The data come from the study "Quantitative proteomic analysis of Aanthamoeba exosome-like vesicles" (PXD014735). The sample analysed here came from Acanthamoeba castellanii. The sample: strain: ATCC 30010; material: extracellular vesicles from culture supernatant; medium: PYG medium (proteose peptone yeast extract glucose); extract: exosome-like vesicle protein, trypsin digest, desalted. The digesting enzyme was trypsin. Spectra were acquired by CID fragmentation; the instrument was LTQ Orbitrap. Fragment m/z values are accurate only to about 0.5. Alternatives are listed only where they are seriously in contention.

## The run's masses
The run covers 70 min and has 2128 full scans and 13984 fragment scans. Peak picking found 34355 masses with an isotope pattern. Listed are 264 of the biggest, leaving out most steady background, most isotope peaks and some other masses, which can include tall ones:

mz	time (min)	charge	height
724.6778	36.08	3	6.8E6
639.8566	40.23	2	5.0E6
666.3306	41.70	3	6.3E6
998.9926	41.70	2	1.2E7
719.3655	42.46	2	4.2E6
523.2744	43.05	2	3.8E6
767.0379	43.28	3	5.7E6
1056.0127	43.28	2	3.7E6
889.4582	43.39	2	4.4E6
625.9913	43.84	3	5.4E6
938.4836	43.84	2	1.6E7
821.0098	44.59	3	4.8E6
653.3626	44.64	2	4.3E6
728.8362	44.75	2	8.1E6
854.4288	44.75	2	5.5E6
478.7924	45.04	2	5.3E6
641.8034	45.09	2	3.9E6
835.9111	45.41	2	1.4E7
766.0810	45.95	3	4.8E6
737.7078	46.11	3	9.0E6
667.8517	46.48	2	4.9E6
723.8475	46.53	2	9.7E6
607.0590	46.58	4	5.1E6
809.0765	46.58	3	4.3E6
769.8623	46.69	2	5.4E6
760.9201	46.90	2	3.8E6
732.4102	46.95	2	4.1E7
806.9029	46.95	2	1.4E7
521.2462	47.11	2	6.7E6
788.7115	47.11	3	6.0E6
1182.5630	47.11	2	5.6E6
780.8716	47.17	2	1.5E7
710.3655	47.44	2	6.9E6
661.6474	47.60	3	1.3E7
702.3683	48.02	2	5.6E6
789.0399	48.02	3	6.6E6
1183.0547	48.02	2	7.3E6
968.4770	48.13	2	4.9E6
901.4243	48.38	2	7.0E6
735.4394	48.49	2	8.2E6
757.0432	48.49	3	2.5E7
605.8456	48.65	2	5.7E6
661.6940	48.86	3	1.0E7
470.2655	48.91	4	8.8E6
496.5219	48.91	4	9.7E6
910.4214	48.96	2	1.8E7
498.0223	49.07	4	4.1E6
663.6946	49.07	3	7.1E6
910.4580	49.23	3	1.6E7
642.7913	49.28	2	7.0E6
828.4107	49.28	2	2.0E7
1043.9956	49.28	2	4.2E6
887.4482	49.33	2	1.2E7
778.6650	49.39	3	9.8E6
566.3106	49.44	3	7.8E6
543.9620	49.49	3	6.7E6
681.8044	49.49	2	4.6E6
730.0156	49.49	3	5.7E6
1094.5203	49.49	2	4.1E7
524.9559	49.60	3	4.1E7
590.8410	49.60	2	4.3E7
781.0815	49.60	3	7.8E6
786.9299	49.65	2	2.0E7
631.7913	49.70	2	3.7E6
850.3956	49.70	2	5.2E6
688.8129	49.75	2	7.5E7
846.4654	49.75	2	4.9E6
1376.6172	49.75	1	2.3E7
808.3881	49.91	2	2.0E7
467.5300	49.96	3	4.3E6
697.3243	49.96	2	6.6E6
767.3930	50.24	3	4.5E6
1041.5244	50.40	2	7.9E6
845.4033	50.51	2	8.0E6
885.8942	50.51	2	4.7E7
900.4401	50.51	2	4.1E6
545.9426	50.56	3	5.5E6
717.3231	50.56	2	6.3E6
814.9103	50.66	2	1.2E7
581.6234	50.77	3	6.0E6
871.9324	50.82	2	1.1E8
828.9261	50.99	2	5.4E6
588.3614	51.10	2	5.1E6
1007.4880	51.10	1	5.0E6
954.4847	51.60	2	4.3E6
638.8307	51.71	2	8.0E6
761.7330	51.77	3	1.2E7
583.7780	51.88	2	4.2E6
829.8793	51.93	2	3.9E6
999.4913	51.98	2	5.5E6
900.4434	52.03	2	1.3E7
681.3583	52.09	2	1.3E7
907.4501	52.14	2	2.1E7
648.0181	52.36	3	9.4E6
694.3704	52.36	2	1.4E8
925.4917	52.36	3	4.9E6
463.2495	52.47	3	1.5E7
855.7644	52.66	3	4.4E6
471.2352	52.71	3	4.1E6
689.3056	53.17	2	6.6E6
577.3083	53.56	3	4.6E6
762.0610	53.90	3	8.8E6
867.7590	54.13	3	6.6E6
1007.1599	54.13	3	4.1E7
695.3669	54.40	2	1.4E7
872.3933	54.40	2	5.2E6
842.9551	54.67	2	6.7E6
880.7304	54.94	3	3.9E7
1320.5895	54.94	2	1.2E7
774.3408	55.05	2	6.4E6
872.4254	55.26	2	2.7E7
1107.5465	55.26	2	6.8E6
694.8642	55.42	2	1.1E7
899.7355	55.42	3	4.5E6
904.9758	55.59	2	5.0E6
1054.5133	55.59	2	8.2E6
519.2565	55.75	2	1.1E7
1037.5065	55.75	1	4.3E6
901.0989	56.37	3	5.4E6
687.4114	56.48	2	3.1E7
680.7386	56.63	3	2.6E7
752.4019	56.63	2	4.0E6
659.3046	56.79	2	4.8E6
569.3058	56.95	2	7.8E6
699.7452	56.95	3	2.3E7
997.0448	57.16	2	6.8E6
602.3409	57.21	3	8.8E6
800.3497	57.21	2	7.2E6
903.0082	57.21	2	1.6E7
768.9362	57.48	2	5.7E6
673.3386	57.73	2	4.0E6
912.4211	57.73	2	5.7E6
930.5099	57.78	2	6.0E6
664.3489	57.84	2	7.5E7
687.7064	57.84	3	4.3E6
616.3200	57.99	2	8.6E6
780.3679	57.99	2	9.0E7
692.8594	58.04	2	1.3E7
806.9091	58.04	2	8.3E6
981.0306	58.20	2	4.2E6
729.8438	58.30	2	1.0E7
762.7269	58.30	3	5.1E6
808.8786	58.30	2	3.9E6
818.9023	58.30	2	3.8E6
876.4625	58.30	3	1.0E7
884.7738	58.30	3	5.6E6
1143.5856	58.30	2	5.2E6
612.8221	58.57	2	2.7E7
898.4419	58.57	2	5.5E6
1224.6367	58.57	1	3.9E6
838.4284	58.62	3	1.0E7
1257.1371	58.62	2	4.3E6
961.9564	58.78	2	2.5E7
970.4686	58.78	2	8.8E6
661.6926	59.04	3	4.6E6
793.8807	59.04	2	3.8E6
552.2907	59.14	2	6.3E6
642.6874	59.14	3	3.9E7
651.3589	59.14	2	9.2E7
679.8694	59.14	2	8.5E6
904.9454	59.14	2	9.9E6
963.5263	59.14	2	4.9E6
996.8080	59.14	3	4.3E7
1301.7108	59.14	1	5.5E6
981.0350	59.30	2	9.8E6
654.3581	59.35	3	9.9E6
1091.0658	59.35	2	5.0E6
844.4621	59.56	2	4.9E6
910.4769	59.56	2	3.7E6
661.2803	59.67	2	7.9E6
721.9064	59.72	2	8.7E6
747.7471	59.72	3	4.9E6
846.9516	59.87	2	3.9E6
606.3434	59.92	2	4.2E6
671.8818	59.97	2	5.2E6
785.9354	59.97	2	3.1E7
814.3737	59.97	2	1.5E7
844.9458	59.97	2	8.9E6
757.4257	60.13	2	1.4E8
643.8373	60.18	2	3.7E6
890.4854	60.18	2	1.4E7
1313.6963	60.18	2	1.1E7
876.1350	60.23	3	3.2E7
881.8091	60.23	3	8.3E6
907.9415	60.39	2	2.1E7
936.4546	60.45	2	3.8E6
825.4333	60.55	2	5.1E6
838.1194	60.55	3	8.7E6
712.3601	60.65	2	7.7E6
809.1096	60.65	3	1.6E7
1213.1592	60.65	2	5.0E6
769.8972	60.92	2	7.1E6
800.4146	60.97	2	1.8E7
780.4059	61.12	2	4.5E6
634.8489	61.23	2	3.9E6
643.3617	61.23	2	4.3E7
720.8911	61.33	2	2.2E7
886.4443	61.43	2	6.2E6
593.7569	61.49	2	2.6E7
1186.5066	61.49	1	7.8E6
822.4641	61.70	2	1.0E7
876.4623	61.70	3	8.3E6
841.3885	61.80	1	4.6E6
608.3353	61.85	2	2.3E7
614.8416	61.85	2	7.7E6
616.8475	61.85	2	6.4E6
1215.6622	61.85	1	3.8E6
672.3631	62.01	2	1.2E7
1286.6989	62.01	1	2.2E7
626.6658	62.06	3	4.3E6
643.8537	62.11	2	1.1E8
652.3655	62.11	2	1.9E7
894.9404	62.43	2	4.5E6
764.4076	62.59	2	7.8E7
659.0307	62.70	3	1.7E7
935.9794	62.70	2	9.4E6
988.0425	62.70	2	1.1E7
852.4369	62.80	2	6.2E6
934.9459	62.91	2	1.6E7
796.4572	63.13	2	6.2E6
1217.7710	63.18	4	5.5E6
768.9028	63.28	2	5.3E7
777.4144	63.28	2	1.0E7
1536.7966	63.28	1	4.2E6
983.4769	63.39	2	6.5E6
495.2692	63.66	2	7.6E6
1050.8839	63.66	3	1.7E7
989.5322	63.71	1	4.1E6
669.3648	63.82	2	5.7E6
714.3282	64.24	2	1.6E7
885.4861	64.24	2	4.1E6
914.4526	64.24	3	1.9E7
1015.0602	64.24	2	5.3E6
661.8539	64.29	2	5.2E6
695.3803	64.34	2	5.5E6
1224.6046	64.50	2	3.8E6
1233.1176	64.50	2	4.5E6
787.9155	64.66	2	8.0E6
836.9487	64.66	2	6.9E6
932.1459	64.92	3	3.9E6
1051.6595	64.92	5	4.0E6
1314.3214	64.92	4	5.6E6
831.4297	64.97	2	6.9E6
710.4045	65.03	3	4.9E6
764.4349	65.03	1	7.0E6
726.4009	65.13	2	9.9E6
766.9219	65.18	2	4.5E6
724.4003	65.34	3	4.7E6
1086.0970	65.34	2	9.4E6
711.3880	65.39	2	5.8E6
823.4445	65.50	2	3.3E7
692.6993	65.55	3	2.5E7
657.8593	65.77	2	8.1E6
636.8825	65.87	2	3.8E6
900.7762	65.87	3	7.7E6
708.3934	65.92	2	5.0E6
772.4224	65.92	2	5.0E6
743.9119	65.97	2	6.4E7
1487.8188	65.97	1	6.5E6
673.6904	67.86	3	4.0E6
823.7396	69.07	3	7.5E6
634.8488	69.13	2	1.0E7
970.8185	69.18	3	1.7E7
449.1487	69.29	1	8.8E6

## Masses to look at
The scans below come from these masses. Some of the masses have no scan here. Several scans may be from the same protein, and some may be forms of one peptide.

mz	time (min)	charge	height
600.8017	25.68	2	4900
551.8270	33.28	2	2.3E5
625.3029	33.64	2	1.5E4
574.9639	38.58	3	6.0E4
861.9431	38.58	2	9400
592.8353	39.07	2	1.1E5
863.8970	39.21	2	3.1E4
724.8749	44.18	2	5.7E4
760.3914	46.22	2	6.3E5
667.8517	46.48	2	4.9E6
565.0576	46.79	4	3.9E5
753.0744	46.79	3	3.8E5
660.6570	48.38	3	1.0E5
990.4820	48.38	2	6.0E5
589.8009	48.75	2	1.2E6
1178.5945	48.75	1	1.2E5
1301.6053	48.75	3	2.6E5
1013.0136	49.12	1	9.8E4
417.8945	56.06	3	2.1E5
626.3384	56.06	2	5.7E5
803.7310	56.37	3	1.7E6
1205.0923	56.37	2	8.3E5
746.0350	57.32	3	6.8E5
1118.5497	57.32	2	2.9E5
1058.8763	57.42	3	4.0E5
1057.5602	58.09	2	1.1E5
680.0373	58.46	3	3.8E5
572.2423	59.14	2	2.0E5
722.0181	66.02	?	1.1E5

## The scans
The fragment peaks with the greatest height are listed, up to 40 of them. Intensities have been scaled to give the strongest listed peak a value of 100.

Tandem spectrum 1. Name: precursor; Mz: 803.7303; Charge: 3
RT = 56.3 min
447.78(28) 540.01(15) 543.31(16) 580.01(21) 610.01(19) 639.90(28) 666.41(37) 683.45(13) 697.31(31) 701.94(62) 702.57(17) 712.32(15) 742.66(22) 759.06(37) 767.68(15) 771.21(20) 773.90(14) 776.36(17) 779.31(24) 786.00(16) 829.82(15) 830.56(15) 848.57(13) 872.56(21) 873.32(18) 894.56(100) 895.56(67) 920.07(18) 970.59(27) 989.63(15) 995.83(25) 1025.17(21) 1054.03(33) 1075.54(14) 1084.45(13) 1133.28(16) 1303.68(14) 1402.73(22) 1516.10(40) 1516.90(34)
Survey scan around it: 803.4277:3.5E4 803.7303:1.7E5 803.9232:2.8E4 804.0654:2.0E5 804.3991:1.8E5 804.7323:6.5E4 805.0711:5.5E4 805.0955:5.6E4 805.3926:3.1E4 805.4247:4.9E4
Assignments: y6 = 666.41 | y8 = 894.56 | y8^2 = 447.78 | y14^2 = 742.66 | y20^2 = 1084.45 | b6 = 683.45 | b13 = 1402.73 | b13^2 = 701.94 | b14 = 1516.10 | b16^2 = 872.56 | y9-H2O = 989.63 | y8 iso1 = 895.56 | b14 iso1 = 1516.90
Call: LEVEVLNEAYNAGLPMPVQHAD, very likely

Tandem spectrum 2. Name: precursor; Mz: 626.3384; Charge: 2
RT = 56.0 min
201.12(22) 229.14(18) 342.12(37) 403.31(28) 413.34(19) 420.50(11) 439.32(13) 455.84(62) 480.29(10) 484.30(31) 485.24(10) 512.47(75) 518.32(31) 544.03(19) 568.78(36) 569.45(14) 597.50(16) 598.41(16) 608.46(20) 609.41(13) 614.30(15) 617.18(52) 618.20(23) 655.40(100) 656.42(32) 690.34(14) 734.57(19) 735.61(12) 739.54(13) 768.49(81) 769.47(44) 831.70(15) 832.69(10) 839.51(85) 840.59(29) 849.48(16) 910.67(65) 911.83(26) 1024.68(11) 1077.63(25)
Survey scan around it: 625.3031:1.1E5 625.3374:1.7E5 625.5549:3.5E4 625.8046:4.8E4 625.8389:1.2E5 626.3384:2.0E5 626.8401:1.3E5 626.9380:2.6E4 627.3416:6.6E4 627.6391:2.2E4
Assignments: y3 = 403.31 | y4 = 518.32 | y5 = 655.40 | y6 = 768.49 | y7 = 839.51 | y7^2 = 420.50 | y8 = 910.67 | y8^2 = 455.84 | y9^2 = 512.47 | y10^2 = 568.78 | b2 = 229.14 | b3 = 342.12 | b4 = 413.34 | b5 = 484.30 | b6 = 597.50 | b7 = 734.57 | b8 = 849.48 | b10 = 1077.63 | a2 = 201.12 | p-H2O^2 = 617.18 | b5 iso1 = 485.24 | y5 iso1 = 656.42 | y6 iso1 = 769.47 | y7 iso1 = 840.59 | y8 iso1 = 911.83
Call: DLLAALHDLDR, near certain

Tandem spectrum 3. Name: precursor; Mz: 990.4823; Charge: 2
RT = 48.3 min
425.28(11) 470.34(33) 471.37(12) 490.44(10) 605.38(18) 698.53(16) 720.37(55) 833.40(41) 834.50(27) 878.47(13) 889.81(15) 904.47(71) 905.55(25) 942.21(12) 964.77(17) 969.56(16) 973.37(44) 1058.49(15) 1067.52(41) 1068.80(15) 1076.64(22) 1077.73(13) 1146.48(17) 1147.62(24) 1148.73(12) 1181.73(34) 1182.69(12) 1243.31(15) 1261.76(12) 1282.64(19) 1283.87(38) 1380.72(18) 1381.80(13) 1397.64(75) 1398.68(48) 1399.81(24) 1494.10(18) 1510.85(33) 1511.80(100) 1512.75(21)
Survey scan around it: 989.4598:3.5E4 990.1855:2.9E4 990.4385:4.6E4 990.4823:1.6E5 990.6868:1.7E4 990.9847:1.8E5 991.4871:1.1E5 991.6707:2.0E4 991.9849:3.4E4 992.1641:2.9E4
Assignments: y4 = 490.44 | y5 = 605.38 | y6 = 720.37 | y7 = 833.40 | y8 = 904.47 | y9 = 1067.52 | y10 = 1181.73 | y11 = 1282.64 | y12 = 1397.64 | y13 = 1510.85 | b5 = 470.34 | b7 = 698.53 | b10 = 1076.64 | b11 = 1147.62 | y12-NH3 = 1380.72 | b10-H2O = 1058.49 | b5 iso1 = 471.37 | y7 iso1 = 834.50 | y8 iso1 = 905.55 | b10 iso1 = 1077.73 | b11 iso1 = 1148.73 | y10 iso1 = 1182.69 | y12-NH3 iso1 = 1381.80 | y12 iso1 = 1398.68
Call: LADAVIDTNYALDDSLDR, near certain

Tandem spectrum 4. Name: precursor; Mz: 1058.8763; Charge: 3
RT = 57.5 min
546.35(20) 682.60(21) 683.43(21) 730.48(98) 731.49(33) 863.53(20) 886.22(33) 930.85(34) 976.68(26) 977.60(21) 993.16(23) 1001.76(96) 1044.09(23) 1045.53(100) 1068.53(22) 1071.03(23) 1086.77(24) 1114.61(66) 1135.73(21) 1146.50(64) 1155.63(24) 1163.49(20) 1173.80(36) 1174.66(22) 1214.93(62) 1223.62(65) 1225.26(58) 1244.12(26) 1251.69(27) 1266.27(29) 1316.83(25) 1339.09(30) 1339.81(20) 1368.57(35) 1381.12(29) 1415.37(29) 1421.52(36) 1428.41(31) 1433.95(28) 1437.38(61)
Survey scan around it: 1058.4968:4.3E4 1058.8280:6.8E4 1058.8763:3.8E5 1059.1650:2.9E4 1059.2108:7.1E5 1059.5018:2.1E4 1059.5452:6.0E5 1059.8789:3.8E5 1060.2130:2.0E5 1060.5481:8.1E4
Assignments: y6 = 730.48 | y8 = 930.85 | y13 = 1433.95 | y18^2 = 1001.76 | y21^2 = 1146.50 | y23^2 = 1225.26 | b11 = 1086.77 | b24^2 = 1223.62 | b25^2 = 1251.69 | b12-H2O = 1155.63 | b12 or b23^2 = 1173.80 | y6 iso1 = 731.49
Call: SLNNALLSATTSPDDQILTTTSTVGQELQR, toss-up

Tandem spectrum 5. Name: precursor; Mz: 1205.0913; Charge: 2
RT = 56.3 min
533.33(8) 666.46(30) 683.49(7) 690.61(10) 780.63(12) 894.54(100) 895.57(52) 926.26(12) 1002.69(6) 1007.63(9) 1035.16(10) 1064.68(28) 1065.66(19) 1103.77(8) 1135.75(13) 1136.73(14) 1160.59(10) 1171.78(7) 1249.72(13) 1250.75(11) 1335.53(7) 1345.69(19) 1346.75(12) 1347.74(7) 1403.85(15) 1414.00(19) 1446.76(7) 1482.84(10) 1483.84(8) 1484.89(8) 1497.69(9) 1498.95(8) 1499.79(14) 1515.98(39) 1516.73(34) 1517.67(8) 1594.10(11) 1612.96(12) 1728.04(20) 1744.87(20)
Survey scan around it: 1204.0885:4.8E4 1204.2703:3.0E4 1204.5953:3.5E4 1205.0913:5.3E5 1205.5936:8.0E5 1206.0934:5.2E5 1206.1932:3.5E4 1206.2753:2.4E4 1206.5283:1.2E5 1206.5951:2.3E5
Same neutral mass as scan 1, in a different charge state and at about the same time. Shared peaks include that scan's b6, b14, y6 and y8.
Assignments: y6 = 666.46 | y8 = 894.54 | y9 = 1007.63 | y10 = 1064.68 | y11 = 1135.75 | y12 = 1249.72 | b6 = 683.49 | b10 = 1160.59 | b12 = 1345.69 | b14 = 1515.98 | b7-NH3 = 780.63 | b14-H2O = 1497.69 | b14-NH3 = 1498.95 | y15 or b15 = 1612.96 | y8 iso1 = 895.57 | y10 iso1 = 1065.66 | y12 iso1 = 1250.75 | b12 iso1 = 1346.75
Call: LEVEVLNEAYNAGLPMPVQHAD, very likely

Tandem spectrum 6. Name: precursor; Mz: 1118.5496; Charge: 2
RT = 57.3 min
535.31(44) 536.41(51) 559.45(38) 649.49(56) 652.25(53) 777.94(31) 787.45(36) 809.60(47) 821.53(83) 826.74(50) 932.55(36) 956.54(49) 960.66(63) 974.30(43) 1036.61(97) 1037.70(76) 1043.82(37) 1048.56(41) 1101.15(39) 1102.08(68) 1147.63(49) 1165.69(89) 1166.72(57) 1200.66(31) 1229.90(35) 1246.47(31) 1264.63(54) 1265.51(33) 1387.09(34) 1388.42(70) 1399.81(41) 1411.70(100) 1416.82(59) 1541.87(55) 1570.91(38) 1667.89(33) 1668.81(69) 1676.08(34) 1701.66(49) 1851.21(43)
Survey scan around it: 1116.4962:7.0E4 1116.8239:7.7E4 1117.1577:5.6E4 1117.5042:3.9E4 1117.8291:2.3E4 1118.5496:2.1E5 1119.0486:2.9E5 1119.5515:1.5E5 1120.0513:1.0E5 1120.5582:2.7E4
Assignments: y4 = 535.31 | y5 = 649.49 | y7 = 821.53 | y9 = 1036.61 | y10 = 1165.69 | y11 = 1264.63 | y12 = 1411.70 | y14 = 1667.89 | b10 = 1200.66 | y9 iso1 = 1037.70 | y10 iso1 = 1166.72 | y11 iso1 = 1265.51
Call: QVDLLQQFVESQGDNPYQK, very likely

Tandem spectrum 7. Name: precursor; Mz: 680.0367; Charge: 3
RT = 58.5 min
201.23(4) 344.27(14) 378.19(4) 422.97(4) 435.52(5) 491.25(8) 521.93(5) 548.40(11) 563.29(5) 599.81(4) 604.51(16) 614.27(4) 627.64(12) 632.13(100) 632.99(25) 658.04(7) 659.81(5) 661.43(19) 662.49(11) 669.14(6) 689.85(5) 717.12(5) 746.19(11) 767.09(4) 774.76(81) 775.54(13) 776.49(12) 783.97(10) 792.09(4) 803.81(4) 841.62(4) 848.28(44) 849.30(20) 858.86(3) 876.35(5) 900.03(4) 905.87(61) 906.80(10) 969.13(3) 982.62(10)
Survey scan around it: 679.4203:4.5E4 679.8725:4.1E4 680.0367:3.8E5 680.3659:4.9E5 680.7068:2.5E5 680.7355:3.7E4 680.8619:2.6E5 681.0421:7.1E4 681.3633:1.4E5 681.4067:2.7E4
Assignments: y7 = 841.62 | y11^2 = 632.13 | y14^2 = 774.76 | y15^2 = 848.28 | y16^2 = 905.87 | b3 = 344.27 | b4 = 491.25 | b5 = 548.40 | b6 = 661.43 | b16^2 = 876.35 | a2 = 201.23 | y13^2 or b14-H2O^2 = 746.19
Call: DLDFGLDPPARPTLLELR, very likely

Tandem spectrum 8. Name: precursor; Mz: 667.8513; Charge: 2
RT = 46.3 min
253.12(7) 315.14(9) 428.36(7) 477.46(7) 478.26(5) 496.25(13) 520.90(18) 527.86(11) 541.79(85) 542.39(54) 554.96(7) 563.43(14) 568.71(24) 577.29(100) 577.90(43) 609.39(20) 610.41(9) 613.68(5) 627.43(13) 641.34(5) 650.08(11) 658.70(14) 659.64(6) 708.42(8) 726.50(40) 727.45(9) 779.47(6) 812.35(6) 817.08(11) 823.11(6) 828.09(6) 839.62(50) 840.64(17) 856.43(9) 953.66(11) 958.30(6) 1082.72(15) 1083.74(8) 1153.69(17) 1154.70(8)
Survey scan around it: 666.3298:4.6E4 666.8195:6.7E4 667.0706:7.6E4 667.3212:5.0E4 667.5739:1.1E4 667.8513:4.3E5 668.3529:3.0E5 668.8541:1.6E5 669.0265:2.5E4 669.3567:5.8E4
Assignments: y2 = 253.12 | y4 = 496.25 | y5 = 609.39 | b5 = 627.43 | b6 = 726.50 | b7 = 839.62 | b8 = 953.66 | b8^2 = 477.46 | b9 = 1082.72 | b9^2 = 541.79 | b10 = 1153.69 | b10^2 = 577.29 | p-H2O^2 = 658.70 | b6 iso1 = 727.45 | b7 iso1 = 840.64 | b9 iso1 = 1083.74 | b10 iso1 = 1154.70
Call: RLEVEVLNEAY, near certain

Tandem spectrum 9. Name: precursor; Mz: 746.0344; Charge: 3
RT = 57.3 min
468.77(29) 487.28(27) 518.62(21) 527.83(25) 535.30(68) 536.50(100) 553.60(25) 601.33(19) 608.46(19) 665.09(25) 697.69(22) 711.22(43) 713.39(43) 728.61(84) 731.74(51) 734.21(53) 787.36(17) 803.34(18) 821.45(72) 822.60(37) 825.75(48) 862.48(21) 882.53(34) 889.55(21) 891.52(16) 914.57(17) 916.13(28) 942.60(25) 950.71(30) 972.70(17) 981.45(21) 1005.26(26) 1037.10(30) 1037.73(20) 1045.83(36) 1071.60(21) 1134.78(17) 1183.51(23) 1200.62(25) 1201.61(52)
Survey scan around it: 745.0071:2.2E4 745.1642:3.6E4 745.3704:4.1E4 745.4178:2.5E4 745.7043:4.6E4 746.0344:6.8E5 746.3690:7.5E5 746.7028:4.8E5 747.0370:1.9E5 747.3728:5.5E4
The same neutral mass as scan 6, in a different charge state and at about the same time. The peaks in common include scan 6's b10, y4 and y7.
Assignments: y4 = 535.30 | y7 = 821.45 | y9^2 = 518.62 | y17^2 = 1005.26 | b9 = 1071.60 | b9^2 = 536.50 | b10 = 1200.62 | b17^2 = 981.45 | b18^2 = 1045.83 | y7-H2O = 803.34 | b8 or b17-H2O^2 = 972.70 | y7 iso1 = 822.60
Call: QVDLLQQFVESQGDNPYQK, very likely

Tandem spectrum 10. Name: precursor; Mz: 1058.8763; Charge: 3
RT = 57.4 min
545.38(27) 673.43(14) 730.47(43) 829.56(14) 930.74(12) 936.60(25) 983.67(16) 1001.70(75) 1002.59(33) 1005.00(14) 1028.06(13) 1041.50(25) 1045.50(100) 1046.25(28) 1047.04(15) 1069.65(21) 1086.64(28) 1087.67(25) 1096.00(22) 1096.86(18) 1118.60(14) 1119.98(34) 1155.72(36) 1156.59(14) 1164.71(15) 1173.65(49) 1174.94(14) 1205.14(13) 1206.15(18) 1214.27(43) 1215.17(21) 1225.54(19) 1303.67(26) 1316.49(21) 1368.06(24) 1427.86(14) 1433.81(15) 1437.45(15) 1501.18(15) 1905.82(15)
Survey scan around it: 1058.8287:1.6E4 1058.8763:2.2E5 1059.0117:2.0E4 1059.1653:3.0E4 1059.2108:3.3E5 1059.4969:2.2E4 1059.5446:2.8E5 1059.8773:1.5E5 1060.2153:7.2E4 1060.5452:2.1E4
Assignments: y4 = 545.38 | y5 = 673.43 | y6 = 730.47 | y7 = 829.56 | y8 = 930.74 | y10 = 1118.60 | y13 = 1433.81 | y18^2 = 1001.70 | y19^2 = 1045.50 | y20^2 = 1096.00 | y23^2 = 1225.54 | b11 = 1086.64 | b29^2 = 1501.18 | y12-NH3 = 1303.67 | b11-NH3 = 1069.65 | b12-H2O = 1155.72 | b23-H2O^2 = 1164.71 | b24-H2O^2 = 1214.27 | b28-H2O^2 = 1427.86 | b12 or b23^2 = 1173.65 | b11 iso1 = 1087.67 | b12-H2O iso1 = 1156.59
Call: SLNNALLSATTSPDDQILTTTSTVGQELQR, very likely

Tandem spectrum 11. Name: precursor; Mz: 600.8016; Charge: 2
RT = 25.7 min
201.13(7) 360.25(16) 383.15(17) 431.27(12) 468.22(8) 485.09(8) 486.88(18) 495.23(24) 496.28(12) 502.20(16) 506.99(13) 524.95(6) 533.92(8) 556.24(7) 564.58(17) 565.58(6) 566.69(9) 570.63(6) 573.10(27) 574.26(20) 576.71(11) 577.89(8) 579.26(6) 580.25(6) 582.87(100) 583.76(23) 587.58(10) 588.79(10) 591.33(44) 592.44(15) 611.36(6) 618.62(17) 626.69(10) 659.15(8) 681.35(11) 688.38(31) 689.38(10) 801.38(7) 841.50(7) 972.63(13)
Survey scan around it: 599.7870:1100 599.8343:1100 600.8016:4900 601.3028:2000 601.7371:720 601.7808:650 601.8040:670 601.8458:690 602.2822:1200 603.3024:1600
Assignments: y3 = 360.25 | y4 = 431.27 | y5 = 502.20 | y6 = 573.10 | y7 = 688.38 | y8 = 801.38 | y10 = 972.63 | y10^2 = 486.88 | b9 = 841.50 | y6-NH3 = 556.24 | b4-NH3 = 383.15 | b5-H2O = 495.23 | b6-NH3 = 611.36 | b7-H2O = 681.35 | a2 = 201.13 | p-H2O^2 = 591.33 | y7 iso1 = 689.38
Call: EVGNLDAAANAR, near certain

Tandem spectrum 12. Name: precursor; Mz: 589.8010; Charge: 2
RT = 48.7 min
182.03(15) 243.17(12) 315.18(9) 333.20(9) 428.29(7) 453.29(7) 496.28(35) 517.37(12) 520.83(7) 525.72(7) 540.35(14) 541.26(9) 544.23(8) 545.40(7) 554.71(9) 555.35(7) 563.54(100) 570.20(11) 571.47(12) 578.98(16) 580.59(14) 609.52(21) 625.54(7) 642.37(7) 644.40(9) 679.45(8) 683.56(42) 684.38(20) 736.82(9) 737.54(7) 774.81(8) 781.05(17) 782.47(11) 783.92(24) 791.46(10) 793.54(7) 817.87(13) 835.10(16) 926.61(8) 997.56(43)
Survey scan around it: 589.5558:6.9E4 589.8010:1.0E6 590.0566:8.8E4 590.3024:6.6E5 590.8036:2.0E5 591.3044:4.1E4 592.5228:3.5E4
Compared with scan 8, the neutral mass is about 156.10 Da lighter. Recurring here: that scan's y4 and y5. Shifted by that mass: scan 8's b6 to 570.20 (b5 here), b7 to 683.56 (b6 here), b9 to 926.61 (b8 here), b10 to 997.56 (b9 here).
Assignments: y1 = 182.03 | y4 = 496.28 | y5 = 609.52 | b2 = 243.17 | b5 = 570.20 | b6 = 683.56 | b8 = 926.61 | b9 = 997.56 | b4-H2O = 453.29 | b6 iso1 = 684.38
Call: LEVEVLNEAY, near certain

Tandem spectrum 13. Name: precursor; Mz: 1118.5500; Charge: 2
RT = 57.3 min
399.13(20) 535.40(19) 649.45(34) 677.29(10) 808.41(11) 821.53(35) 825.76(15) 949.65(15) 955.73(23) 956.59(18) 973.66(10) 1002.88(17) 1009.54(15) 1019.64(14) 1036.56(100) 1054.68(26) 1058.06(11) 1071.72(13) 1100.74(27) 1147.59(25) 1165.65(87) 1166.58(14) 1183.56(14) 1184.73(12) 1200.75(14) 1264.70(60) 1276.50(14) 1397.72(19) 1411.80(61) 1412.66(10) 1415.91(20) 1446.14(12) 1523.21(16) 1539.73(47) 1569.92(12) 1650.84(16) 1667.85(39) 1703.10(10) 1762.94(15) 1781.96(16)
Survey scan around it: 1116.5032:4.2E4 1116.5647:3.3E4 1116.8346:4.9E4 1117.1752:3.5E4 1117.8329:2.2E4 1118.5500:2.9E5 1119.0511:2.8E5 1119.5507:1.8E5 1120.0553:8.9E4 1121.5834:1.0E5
Same precursor as scan 6 and at about the same time. The peaks in common include that scan's y4, y5, y7, y9, y10, y11, y12 and y14.
Assignments: y4 = 535.40 | y5 = 649.45 | y7 = 821.53 | y8 = 949.65 | y9 = 1036.56 | y10 = 1165.65 | y11 = 1264.70 | y12 = 1411.80 | y13 = 1539.73 | y14 = 1667.85 | b9 = 1071.72 | b10 = 1200.75 | b12 = 1415.91 | y9-NH3 = 1019.64 | y10-H2O = 1147.59 | y14-NH3 = 1650.84 | y15-H2O = 1762.94 | b7-NH3 = 808.41 | b8-NH3 = 955.73 | b14-H2O = 1569.92 | b16-NH3 = 1781.96 | b7 or y14-H2O^2 = 825.76 | b9-NH3 or y18^2 = 1054.68 | y10 iso1 = 1166.58 | y12 iso1 = 1412.66
Call: QVDLLQQFVESQGDNPYQK, near certain

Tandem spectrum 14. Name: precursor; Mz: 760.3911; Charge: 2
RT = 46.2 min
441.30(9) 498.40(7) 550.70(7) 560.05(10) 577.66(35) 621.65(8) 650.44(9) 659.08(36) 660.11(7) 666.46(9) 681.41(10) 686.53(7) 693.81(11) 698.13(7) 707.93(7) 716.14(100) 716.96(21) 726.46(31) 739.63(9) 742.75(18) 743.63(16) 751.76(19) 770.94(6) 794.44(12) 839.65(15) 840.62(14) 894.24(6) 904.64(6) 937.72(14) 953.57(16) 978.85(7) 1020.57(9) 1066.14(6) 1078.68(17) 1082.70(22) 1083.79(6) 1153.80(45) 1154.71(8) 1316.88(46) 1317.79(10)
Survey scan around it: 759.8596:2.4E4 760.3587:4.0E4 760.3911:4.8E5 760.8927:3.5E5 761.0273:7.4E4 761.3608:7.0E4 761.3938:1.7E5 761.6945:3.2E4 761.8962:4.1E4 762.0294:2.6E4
Relative to scan 8, the neutral mass is about 185.08 Da heavier. The peaks in common include scan 8's b6, b7, b8, b9, b10 and b10^2. Moved by the same mass: that scan's y4 to 681.41 (y6 here), y5 to 794.44 (y7 here).
Assignments: y6 = 681.41 | y7 = 794.44 | b4 = 498.40 | b6 = 726.46 | b7 = 839.65 | b8 = 953.57 | b9 = 1082.70 | b10 = 1153.80 | b10^2 = 577.66 | b11 = 1316.88 | b11^2 = 659.08 | b12^2 = 716.14 | p-H2O^2 = 751.76 | b9 iso1 = 1083.79 | b10 iso1 = 1154.71 | b11 iso1 = 1317.79
Call: RLEVEVLNEAYNA, near certain

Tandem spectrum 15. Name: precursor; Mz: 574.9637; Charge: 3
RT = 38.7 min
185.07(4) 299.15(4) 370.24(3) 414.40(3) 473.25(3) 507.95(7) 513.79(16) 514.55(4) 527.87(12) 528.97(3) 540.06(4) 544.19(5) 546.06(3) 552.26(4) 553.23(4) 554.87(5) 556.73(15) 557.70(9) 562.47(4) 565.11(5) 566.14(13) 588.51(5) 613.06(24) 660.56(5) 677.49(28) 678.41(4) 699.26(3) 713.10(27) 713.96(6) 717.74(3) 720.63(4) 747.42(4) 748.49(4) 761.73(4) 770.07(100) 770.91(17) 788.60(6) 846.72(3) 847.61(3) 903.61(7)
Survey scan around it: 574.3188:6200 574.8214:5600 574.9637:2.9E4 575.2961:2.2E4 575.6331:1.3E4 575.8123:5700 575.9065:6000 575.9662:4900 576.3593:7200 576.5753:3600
Assignments: y7^2 = 414.40 | y9^2 = 527.87 | y11^2 = 613.06 | y12^2 = 677.49 | y13^2 = 713.10 | y14^2 = 770.07 | y14^3 = 513.79 | b2 = 185.07 | b3 = 299.15 | b4 = 370.24 | b6-NH3 = 553.23
Call: ALNAEAVVQSHADLER, very likely

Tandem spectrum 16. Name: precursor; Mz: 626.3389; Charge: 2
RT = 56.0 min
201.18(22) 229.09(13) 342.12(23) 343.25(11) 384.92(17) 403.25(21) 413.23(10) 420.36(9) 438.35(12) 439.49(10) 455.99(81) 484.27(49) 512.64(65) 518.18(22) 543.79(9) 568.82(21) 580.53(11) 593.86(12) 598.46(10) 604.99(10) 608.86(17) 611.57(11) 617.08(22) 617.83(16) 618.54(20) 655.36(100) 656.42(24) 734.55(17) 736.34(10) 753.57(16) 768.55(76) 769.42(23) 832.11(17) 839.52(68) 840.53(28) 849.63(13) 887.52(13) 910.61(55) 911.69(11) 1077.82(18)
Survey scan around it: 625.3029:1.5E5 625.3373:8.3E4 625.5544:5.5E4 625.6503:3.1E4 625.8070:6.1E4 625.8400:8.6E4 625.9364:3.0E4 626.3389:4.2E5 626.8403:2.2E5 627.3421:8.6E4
The same precursor as scan 2 and at about the same time. The peaks in common include that scan's y5, y6, y7, y7^2, y8, y8^2, y9^2 and y10^2.
Assignments: y3 = 403.25 | y4 = 518.18 | y5 = 655.36 | y6 = 768.55 | y6^2 = 384.92 | y7 = 839.52 | y7^2 = 420.36 | y8 = 910.61 | y8^2 = 455.99 | y9^2 = 512.64 | y10^2 = 568.82 | b2 = 229.09 | b3 = 342.12 | b4 = 413.23 | b5 = 484.27 | b7 = 734.55 | b8 = 849.63 | b10 = 1077.82 | a2 = 201.18 | y5 iso1 = 656.42 | y6 iso1 = 769.42 | y7 iso1 = 840.53 | y8 iso1 = 911.69
Call: DLLAALHDLDR, near certain

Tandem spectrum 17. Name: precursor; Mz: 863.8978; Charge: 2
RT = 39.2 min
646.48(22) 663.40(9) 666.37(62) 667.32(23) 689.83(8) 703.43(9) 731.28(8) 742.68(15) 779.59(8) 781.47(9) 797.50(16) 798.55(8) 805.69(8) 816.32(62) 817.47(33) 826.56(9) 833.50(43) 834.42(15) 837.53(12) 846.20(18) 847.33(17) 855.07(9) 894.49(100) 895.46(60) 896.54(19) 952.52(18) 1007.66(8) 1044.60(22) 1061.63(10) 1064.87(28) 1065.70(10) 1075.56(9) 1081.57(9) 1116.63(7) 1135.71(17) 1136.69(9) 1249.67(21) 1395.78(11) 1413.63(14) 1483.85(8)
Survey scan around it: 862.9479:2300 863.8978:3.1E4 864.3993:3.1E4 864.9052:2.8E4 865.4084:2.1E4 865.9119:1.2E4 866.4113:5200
Compared with scan 5, this peptide measures about 682.39 Da lighter. Recurring here: that scan's y6, y8, y9, y11 and y12. Shifted by that mass: that scan's b12 to 663.40 (b6 here), b14 to 833.50 (b8 here).
Assignments: y6 = 666.37 | y7 = 797.50 | y8 = 894.49 | y9 = 1007.66 | y11 = 1135.71 | y12 = 1249.67 | y14 = 1483.85 | y14^2 = 742.68 | b6 = 663.40 | b8 = 833.50 | b10 = 1061.63 | y7-H2O = 779.59 | y13-NH3 = 1395.78 | b6-NH3 = 646.48 | b7-NH3 = 703.43 | b10-NH3 = 1044.60 | p-H2O^2 = 855.07 | y6 iso1 = 667.32 | y7 iso1 = 798.55 | b8 iso1 = 834.42 | y8 iso1 = 895.46 | y11 iso1 = 1136.69
Call: NEAYNAGLPMPVQHAD, near certain

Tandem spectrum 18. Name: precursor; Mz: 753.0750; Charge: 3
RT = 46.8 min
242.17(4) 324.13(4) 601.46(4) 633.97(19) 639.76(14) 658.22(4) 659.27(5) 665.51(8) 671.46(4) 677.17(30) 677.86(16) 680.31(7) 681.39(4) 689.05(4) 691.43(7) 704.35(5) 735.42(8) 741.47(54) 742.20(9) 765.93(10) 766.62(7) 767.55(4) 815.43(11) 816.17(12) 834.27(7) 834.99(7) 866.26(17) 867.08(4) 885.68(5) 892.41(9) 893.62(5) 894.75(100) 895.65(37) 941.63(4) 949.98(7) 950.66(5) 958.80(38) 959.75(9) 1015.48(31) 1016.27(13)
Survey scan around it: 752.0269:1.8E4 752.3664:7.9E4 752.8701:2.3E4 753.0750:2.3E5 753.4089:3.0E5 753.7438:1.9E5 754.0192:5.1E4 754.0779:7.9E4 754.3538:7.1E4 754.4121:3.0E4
Assignments: y10^2 = 601.46 | y11^2 = 658.22 | y13^2 = 765.93 | y14^2 = 815.43 | y15^2 = 866.26 | y16^2 = 894.75 | y17^2 = 958.80 | y17^3 = 639.76 | y18^2 = 1015.48 | y18^3 = 677.17 | b16^2 = 892.41 | y2-H2O = 242.17 | b3-H2O = 324.13
Call: EVLQGTVSELHLADKYDVIK, near certain

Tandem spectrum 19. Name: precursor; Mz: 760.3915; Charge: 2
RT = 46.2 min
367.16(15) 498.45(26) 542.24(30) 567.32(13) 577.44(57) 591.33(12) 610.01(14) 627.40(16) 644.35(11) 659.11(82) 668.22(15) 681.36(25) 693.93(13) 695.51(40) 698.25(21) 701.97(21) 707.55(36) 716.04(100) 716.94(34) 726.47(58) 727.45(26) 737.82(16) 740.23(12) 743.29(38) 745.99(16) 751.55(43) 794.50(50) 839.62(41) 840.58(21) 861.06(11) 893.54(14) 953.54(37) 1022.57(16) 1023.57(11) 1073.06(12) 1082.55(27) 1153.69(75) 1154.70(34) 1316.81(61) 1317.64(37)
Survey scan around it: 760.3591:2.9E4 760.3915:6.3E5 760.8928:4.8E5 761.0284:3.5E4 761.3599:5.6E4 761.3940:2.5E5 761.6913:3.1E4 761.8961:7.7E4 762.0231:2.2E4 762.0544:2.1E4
The same precursor as scan 14 and at about the same time. Shared peaks include that scan's b9, b10, b10^2, b11, b11^2, b12^2, y6 and y7.
Assignments: y3 = 367.16 | y5 = 567.32 | y6 = 681.36 | y7 = 794.50 | y8 = 893.54 | y9 = 1022.57 | b4 = 498.45 | b5 = 627.40 | b6 = 726.47 | b7 = 839.62 | b8 = 953.54 | b9 = 1082.55 | b10 = 1153.69 | b10^2 = 577.44 | b11 = 1316.81 | b11^2 = 659.11 | b12^2 = 716.04 | p-H2O^2 = 751.55 | b6 iso1 = 727.45 | b7 iso1 = 840.58 | y9 iso1 = 1023.57 | b10 iso1 = 1154.70 | b11 iso1 = 1317.64
Call: RLEVEVLNEAYNA, near certain

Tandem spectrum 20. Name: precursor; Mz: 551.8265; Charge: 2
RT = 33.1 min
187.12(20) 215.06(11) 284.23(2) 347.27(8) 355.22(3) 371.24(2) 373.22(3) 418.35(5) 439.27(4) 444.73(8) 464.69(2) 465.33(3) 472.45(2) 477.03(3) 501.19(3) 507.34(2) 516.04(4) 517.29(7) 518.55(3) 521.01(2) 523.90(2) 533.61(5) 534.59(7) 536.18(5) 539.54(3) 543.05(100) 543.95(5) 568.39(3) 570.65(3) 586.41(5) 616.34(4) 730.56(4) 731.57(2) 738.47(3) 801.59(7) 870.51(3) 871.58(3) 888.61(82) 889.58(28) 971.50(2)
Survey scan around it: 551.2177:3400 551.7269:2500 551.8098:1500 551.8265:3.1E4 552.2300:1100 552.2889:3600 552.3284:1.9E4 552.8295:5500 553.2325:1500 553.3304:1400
Assignments: y3 = 347.27 | y4 = 418.35 | y5 = 517.29 | y6 = 616.34 | y7 = 730.56 | y8 = 801.59 | y9 = 888.61 | b2 = 215.06 | b4 = 373.22 | b6 = 586.41 | y9-H2O = 870.51 | y9-NH3 = 871.58 | b3-H2O = 284.23 | b4-H2O = 355.22 | b6-H2O = 568.39 | b8-H2O = 738.47 | a2 = 187.12 | p-H2O^2 = 543.05 | y7 iso1 = 731.57 | y9 iso1 = 889.58
Call: TLSANVVATVK, near certain

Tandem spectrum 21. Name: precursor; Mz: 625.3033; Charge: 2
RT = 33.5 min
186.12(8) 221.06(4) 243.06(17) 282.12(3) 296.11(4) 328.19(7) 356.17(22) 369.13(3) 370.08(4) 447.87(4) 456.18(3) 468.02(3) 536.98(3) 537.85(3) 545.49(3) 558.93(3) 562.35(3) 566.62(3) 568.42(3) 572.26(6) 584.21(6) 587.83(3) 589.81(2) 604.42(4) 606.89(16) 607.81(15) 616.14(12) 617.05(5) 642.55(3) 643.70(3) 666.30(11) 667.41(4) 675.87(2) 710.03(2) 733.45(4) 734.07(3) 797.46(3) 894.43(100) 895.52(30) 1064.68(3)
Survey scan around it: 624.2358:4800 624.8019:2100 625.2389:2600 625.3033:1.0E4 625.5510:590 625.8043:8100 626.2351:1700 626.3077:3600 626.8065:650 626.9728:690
Against scan 17, this peptide measures about 477.19 Da lighter. Shared peaks include that scan's y6, y7 and y8. Moved by the same mass: that scan's b6 to 186.12 (b2 here), b8 to 356.17 (b4 here), b10 to 584.21 (b6 here).
Assignments: y6 = 666.30 | y7 = 797.46 | y8 = 894.43 | y8^2 = 447.87 | y11^2 = 568.42 | b2 = 186.12 | b3 = 243.06 | b4 = 356.17 | b6 = 584.21 | a4 = 328.19 | p-H2O^2 = 616.14 | y6 iso1 = 667.41 | y8 iso1 = 895.52
Call: NAGLPMPVQHAD, near certain

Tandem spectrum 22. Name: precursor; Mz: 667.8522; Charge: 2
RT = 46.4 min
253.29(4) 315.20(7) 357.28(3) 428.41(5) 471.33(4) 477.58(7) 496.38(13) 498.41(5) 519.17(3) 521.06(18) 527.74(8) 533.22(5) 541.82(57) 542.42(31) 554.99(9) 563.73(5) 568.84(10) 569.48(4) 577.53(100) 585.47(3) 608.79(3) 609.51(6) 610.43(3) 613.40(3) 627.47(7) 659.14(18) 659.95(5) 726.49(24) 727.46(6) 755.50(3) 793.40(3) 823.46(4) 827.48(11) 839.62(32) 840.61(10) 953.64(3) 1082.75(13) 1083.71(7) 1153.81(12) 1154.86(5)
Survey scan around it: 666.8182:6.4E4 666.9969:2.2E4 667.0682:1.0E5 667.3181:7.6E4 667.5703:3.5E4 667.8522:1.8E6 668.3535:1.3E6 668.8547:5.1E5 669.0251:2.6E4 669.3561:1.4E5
Same precursor as scan 8 and at about the same time. Recurring here: scan 8's b6, b7, b8, b9, b9^2, b10, b10^2 and y4.
Assignments: y4 = 496.38 | b4 = 498.41 | b5 = 627.47 | b6 = 726.49 | b7 = 839.62 | b8 = 953.64 | b9 = 1082.75 | b9^2 = 541.82 | b10 = 1153.81 | b10^2 = 577.53 | p-H2O^2 = 659.14 | b6 iso1 = 727.46 | b7 iso1 = 840.61 | b9 iso1 = 1083.71 | b10 iso1 = 1154.86
Call: RLEVEVLNEAY, near certain

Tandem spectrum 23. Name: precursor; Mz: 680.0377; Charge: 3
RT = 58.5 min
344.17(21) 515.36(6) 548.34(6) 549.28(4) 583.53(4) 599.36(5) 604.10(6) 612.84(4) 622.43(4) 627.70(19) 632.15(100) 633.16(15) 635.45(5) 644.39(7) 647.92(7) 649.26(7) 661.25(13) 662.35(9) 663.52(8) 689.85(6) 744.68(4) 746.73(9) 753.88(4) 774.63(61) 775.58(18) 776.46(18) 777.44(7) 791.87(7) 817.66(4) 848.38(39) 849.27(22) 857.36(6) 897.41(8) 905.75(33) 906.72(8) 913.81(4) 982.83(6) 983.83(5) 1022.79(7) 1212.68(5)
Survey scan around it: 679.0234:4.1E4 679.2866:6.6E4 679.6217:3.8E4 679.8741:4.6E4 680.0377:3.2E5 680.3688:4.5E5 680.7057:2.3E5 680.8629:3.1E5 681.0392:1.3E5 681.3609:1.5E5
The same precursor as scan 7 and at about the same time. Recurring here: scan 7's b3, b5, b6, y11^2, y14^2, y15^2 and y16^2.
Assignments: y6 = 744.68 | y10^2 = 583.53 | y11^2 = 632.15 | y14^2 = 774.63 | y15^2 = 848.38 | y16^2 = 905.75 | b3 = 344.17 | b5 = 548.34 | b6 = 661.25 | b7 = 776.46 | b11^2 = 599.36 | b12^2 = 647.92 | b7 iso1 = 777.44
Call: DLDFGLDPPARPTLLELR, near certain

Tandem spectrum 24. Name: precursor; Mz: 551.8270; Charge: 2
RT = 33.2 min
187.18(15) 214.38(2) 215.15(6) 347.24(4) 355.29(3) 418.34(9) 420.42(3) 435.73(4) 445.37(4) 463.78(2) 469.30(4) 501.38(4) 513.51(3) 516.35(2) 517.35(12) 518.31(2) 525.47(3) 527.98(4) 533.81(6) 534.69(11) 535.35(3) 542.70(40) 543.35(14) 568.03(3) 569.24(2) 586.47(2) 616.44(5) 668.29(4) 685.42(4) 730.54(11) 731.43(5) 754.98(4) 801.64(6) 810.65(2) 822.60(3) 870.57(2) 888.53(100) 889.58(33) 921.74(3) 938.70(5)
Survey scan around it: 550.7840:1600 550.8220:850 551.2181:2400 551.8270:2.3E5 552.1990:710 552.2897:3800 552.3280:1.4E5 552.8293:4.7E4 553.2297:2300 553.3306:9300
Same precursor as scan 20 and at about the same time. Shared peaks include that scan's b6, y3, y4, y5, y6, y7, y8 and y9.
Assignments: y3 = 347.24 | y4 = 418.34 | y5 = 517.35 | y6 = 616.44 | y7 = 730.54 | y8 = 801.64 | y9 = 888.53 | y10^2 = 501.38 | b2 = 215.15 | b6 = 586.47 | b7 = 685.42 | y9-H2O = 870.57 | b4-H2O = 355.29 | b5-H2O = 469.30 | b7-NH3 = 668.29 | b10-H2O = 938.70 | a2 = 187.18 | p-H2O^2 = 542.70 | y5 iso1 = 518.31 | y7 iso1 = 731.43 | y9 iso1 = 889.58
Call: TLSANVVATVK, near certain

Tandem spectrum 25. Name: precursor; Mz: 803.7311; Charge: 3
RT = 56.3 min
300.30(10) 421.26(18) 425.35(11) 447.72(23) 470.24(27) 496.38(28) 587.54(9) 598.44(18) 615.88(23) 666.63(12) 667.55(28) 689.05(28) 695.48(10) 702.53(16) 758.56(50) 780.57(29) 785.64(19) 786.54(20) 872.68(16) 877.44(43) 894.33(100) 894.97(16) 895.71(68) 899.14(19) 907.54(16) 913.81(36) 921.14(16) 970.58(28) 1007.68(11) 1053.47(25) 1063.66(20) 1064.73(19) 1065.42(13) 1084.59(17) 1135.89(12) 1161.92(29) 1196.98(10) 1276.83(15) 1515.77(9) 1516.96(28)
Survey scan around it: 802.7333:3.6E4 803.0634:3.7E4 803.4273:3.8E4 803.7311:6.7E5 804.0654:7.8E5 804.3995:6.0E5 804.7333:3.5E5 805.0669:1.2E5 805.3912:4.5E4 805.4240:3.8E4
The same precursor as scan 1 and at about the same time. Shared peaks include that scan's b14, b16^2, y8 and y8^2.
Assignments: y4 = 470.24 | y8 = 894.33 | y8^2 = 447.72 | y9 = 1007.68 | b14 = 1515.77 | b14^2 = 758.56 | b16^2 = 872.68 | b17^2 = 921.14 | y8-NH3 = 877.44
Call: LEVEVLNEAYNAGLPMPVQHAD, very likely

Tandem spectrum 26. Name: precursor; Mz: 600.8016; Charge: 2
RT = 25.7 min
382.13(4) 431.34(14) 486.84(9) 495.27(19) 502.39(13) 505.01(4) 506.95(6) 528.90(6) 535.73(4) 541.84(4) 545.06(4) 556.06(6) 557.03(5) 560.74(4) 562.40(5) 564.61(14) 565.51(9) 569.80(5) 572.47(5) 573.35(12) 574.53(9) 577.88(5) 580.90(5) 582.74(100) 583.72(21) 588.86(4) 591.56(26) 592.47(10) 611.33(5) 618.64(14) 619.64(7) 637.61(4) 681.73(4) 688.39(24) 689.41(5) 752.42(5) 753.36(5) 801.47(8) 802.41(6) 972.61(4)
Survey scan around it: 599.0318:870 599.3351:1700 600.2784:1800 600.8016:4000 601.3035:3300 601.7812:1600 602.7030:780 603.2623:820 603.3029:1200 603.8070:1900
The same precursor as scan 11 and at about the same time. Shared peaks include that scan's y4, y5, y6, y7, y8, y10 and y10^2.
Assignments: y4 = 431.34 | y5 = 502.39 | y6 = 573.35 | y7 = 688.39 | y8 = 801.47 | y10 = 972.61 | y10^2 = 486.84 | b4-H2O = 382.13 | b5-H2O = 495.27 | b6-NH3 = 611.33 | b8-H2O = 752.42 | y7 iso1 = 689.41
Call: EVGNLDAAANAR, near certain

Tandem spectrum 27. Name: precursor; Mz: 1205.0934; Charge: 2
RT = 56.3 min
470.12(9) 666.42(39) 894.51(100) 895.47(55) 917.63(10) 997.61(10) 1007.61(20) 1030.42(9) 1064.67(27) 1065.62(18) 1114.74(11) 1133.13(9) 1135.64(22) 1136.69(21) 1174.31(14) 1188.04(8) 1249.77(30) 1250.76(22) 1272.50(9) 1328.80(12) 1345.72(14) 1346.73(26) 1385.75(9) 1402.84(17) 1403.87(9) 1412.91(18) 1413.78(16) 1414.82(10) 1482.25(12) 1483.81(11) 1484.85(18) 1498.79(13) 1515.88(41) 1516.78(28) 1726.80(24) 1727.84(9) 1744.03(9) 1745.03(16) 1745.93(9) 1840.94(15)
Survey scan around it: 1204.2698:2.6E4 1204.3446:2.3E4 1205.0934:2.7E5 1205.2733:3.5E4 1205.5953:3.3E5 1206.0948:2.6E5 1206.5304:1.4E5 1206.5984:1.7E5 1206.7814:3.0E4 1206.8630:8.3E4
Same neutral mass as scan 25, at another charge and at about the same time. The peaks in common include scan 25's b14, y8 and y9.
Assignments: y6 = 666.42 | y8 = 894.51 | y9 = 1007.61 | y10 = 1064.67 | y11 = 1135.64 | y12 = 1249.77 | y13 = 1412.91 | y14 = 1483.81 | y16 = 1726.80 | b9 = 997.61 | b12 = 1345.72 | b13 = 1402.84 | b14 = 1515.88 | b16 = 1744.03 | b17 = 1840.94 | b12-NH3 = 1328.80 | b13-NH3 = 1385.75 | b14-NH3 = 1498.79 | y8 iso1 = 895.47 | y10 iso1 = 1065.62 | y12 iso1 = 1250.76 | b13 iso1 = 1403.87 | y13 iso1 = 1413.78 | b14 iso1 = 1516.78 | y16 iso1 = 1727.84
Call: LEVEVLNEAYNAGLPMPVQHAD, near certain

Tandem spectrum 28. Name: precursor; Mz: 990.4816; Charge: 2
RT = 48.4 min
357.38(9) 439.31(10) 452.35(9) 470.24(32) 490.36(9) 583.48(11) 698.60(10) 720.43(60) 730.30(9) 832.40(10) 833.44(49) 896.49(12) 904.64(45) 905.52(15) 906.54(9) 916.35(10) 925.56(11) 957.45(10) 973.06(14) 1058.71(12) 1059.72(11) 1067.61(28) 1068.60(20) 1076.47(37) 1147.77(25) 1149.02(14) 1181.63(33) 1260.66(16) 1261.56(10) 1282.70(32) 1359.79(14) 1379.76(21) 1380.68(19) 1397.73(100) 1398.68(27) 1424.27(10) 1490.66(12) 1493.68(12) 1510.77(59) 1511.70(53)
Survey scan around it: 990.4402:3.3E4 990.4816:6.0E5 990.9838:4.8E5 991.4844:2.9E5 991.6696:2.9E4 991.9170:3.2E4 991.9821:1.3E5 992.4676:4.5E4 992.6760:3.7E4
Same precursor as scan 3 and at about the same time. Recurring here: scan 3's y6, y7, y8, y9, y10, y11, y12 and y13.
Assignments: y4 = 490.36 | y6 = 720.43 | y7 = 833.44 | y8 = 904.64 | y9 = 1067.61 | y10 = 1181.63 | y11 = 1282.70 | y12 = 1397.73 | y13 = 1510.77 | b5 = 470.24 | b6 = 583.48 | b7 = 698.60 | b10 = 1076.47 | b11 = 1147.77 | b12 = 1260.66 | b14 = 1490.66 | y12-H2O = 1379.76 | y13-NH3 = 1493.68 | b5-H2O = 452.35 | b9-NH3 = 896.49 | y8 iso1 = 905.52 | y9 iso1 = 1068.60 | b12 iso1 = 1261.56 | y12 iso1 = 1398.68 | y13 iso1 = 1511.70
Call: LADAVIDTNYALDDSLDR, near certain

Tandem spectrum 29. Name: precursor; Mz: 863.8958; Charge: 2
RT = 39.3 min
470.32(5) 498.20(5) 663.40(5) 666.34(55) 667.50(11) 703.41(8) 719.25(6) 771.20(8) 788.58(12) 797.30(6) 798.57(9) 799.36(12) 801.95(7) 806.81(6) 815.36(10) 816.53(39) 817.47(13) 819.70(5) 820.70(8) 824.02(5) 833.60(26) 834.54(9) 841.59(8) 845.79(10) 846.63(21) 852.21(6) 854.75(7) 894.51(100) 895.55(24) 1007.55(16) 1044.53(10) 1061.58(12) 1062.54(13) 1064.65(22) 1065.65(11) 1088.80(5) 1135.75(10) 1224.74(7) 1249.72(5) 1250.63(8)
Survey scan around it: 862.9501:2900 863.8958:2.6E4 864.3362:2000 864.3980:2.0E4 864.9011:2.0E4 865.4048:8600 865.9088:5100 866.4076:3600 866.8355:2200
The same precursor as scan 17 and at about the same time. Recurring here: scan 17's b6, b8, b10, y6, y8, y9, y11 and y12.
Assignments: y4 = 470.32 | y6 = 666.34 | y8 = 894.51 | y9 = 1007.55 | y10 = 1064.65 | y11 = 1135.75 | y12 = 1249.72 | b6 = 663.40 | b8 = 833.60 | b10 = 1061.58 | b7-NH3 = 703.41 | b8-NH3 = 816.53 | b10-NH3 = 1044.53 | y6 iso1 = 667.50 | b8-NH3 iso1 = 817.47 | b8 iso1 = 834.54 | y8 iso1 = 895.55 | y10 iso1 = 1065.65
Call: NEAYNAGLPMPVQHAD, near certain

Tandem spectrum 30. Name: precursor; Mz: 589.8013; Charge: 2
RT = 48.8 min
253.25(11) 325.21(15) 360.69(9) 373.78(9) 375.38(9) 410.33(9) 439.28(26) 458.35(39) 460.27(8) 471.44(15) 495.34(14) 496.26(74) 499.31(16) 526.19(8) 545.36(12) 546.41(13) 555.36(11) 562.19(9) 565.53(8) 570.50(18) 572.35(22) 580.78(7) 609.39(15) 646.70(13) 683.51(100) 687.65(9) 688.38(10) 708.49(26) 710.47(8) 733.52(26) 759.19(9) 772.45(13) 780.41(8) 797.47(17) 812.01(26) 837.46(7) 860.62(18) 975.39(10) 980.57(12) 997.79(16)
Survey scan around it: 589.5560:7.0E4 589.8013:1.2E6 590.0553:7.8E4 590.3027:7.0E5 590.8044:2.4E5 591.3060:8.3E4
Same precursor as scan 12 and at about the same time. The peaks in common include scan 12's b5, b6, b9, y4 and y5.
Assignments: y2 = 253.25 | y4 = 496.26 | y5 = 609.39 | y6 = 708.49 | y7 = 837.46 | b4 = 471.44 | b5 = 570.50 | b6 = 683.51 | b7 = 797.47 | b9 = 997.79 | b7-NH3 = 780.41 | b9-NH3 = 980.57 | p-H2O^2 = 580.78
Call: LEVEVLNEAY, near certain

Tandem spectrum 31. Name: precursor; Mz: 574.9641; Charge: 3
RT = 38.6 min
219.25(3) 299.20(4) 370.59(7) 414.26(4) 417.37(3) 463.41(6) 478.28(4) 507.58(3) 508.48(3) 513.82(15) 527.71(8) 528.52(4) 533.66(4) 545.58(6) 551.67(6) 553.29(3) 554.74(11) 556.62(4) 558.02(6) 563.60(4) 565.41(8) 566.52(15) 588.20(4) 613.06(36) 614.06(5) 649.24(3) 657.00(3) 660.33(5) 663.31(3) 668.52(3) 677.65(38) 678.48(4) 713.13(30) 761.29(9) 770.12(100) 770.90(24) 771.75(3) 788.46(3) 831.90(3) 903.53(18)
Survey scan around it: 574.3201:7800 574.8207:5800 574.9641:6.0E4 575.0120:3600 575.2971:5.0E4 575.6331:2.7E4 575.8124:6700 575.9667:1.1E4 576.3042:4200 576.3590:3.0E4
The same precursor as scan 15 and at about the same time. Recurring here: scan 15's b3, y7^2, y9^2, y11^2, y12^2, y13^2, y14^2 and y14^3.
Assignments: y3 = 417.37 | y7^2 = 414.26 | y8^2 = 478.28 | y9^2 = 527.71 | y11^2 = 613.06 | y12^2 = 677.65 | y13^2 = 713.13 | y14^2 = 770.12 | y14^3 = 513.82 | b3 = 299.20 | b6-NH3 = 553.29 | y14-H2O^2 or y14-NH3^2 = 761.29
Call: ALNAEAVVQSHADLER, near certain

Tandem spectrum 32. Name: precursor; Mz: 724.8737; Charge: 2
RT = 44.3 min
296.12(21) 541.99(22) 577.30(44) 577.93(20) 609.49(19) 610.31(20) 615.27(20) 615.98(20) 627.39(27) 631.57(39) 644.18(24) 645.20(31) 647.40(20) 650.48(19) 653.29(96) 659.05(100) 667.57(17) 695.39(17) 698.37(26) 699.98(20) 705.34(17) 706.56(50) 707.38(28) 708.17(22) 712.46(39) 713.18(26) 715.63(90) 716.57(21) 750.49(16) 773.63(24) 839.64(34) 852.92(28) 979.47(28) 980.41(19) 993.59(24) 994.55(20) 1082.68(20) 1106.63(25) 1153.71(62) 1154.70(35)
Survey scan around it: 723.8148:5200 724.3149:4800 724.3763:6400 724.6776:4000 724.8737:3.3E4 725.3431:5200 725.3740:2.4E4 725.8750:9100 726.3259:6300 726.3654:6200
Relative to scan 14, this peptide measures about 71.03 Da lighter. Recurring here: scan 14's b7, b9, b10, b10^2 and b11^2.
Assignments: y2 = 296.12 | b5 = 627.39 | b7 = 839.64 | b9 = 1082.68 | b9^2 = 541.99 | b10 = 1153.71 | b10^2 = 577.30 | b11^2 = 659.05 | y6-H2O = 705.34 | b5-H2O = 609.49 | y5 or b5-NH3 = 610.31 | p-H2O^2 = 715.63 | b10 iso1 = 1154.70
Call: RLEVEVLNEAYN, likely

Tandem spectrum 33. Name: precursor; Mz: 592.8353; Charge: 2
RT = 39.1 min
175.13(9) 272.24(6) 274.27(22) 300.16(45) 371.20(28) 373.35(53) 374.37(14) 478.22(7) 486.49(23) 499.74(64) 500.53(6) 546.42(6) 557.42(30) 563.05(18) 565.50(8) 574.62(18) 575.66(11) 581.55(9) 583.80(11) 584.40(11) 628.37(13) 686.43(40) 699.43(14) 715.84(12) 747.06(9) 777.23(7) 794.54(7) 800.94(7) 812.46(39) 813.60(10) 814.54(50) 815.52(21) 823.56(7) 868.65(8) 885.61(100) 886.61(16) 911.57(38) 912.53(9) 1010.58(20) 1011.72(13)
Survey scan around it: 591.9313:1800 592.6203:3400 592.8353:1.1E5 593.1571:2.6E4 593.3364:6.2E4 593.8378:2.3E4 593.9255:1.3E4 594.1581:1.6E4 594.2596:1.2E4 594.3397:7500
Assignments: y1 = 175.13 | y2 = 274.27 | y3 = 373.35 | y4 = 486.49 | y5 = 557.42 | y6 = 686.43 | y7 = 814.54 | y8 = 885.61 | y9^2 = 499.74 | b3 = 300.16 | b4 = 371.20 | b6 = 628.37 | b7 = 699.43 | b8 = 812.46 | b9 = 911.57 | b10 = 1010.58 | y8-NH3 = 868.65 | b8-H2O = 794.54 | a3 = 272.24 | p-H2O^2 = 583.80 | y3 iso1 = 374.37 | b8 iso1 = 813.60 | y7 iso1 = 815.52 | y8 iso1 = 886.61 | b9 iso1 = 912.53 | b10 iso1 = 1011.72
Call: DAIAQEALVVR, near certain

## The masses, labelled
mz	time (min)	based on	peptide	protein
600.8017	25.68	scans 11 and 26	EVGNLDAAANAR	Vinculin (L8H0Z3)
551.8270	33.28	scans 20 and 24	TLSANVVATVK	Vinculin (L8H0Z3)
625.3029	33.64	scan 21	NAGLPMPVQHAD	Chorismate mutase subfamily protein (L8GTD0)
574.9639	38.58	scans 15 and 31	ALNAEAVVQSHADLER	Vinculin (L8H0Z3)
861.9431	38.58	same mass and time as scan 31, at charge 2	ALNAEAVVQSHADLER	Vinculin (L8H0Z3)
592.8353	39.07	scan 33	DAIAQEALVVR	Vinculin (L8H0Z3)
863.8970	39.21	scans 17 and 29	NEAYNAGLPMPVQHAD	Chorismate mutase subfamily protein (L8GTD0)
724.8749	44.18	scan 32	RLEVEVLNEAYN (uncertain)	Chorismate mutase subfamily protein (L8GTD0), if the peptide is right
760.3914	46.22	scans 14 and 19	RLEVEVLNEAYNA	Chorismate mutase subfamily protein (L8GTD0)
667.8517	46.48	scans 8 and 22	RLEVEVLNEAY	Chorismate mutase subfamily protein (L8GTD0)
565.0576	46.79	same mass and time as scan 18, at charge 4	EVLQGTVSELHLADKYDVIK	Vinculin (L8H0Z3)
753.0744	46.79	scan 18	EVLQGTVSELHLADKYDVIK	Vinculin (L8H0Z3)
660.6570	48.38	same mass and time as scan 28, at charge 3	LADAVIDTNYALDDSLDR	Vinculin (L8H0Z3)
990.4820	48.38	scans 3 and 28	LADAVIDTNYALDDSLDR	Vinculin (L8H0Z3)
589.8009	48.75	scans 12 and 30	LEVEVLNEAY	Chorismate mutase subfamily protein (L8GTD0)
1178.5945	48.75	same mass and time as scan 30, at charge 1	LEVEVLNEAY	Chorismate mutase subfamily protein (L8GTD0)
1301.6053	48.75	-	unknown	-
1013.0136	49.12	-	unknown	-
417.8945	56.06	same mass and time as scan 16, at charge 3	DLLAALHDLDR	Vinculin (L8H0Z3)
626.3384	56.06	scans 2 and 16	DLLAALHDLDR	Vinculin (L8H0Z3)
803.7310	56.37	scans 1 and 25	LEVEVLNEAYNAGLPMPVQHAD	Chorismate mutase subfamily protein (L8GTD0)
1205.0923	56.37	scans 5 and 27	LEVEVLNEAYNAGLPMPVQHAD	Chorismate mutase subfamily protein (L8GTD0)
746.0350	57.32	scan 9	QVDLLQQFVESQGDNPYQK	Vinculin (L8H0Z3)
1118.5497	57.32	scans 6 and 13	QVDLLQQFVESQGDNPYQK	Vinculin (L8H0Z3)
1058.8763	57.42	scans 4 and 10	SLNNALLSATTSPDDQILTTTSTVGQELQR	Vinculin (L8H0Z3)
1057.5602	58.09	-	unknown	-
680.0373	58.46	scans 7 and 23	DLDFGLDPPARPTLLELR	Vinculin (L8H0Z3)
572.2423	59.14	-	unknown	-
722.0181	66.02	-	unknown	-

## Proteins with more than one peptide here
- Scans 1, 5, 8, 12, 14, 17, 19, 21, 22, 25, 27, 29 and 30: 6 peptides of Chorismate mutase subfamily protein (ACA1_187750, L8GTD0). These scans cover residues 175-197 of its 197 residues. Scan 32 may belong here too.
- Scans 2, 3, 6, 7, 9, 10, 11, 13, 15, 16, 18, 20, 23, 24, 26, 28, 31 and 33: 10 peptides of Vinculin (ACA1_232820, L8H0Z3). These scans cover residues 114-133, 163-173, 255-272, 281-292, 910-928, 974-1003, 1025-1035, 1167-1177, 1344-1361 and 1451-1466 of its 1761 residues. Scan 4 may belong here too.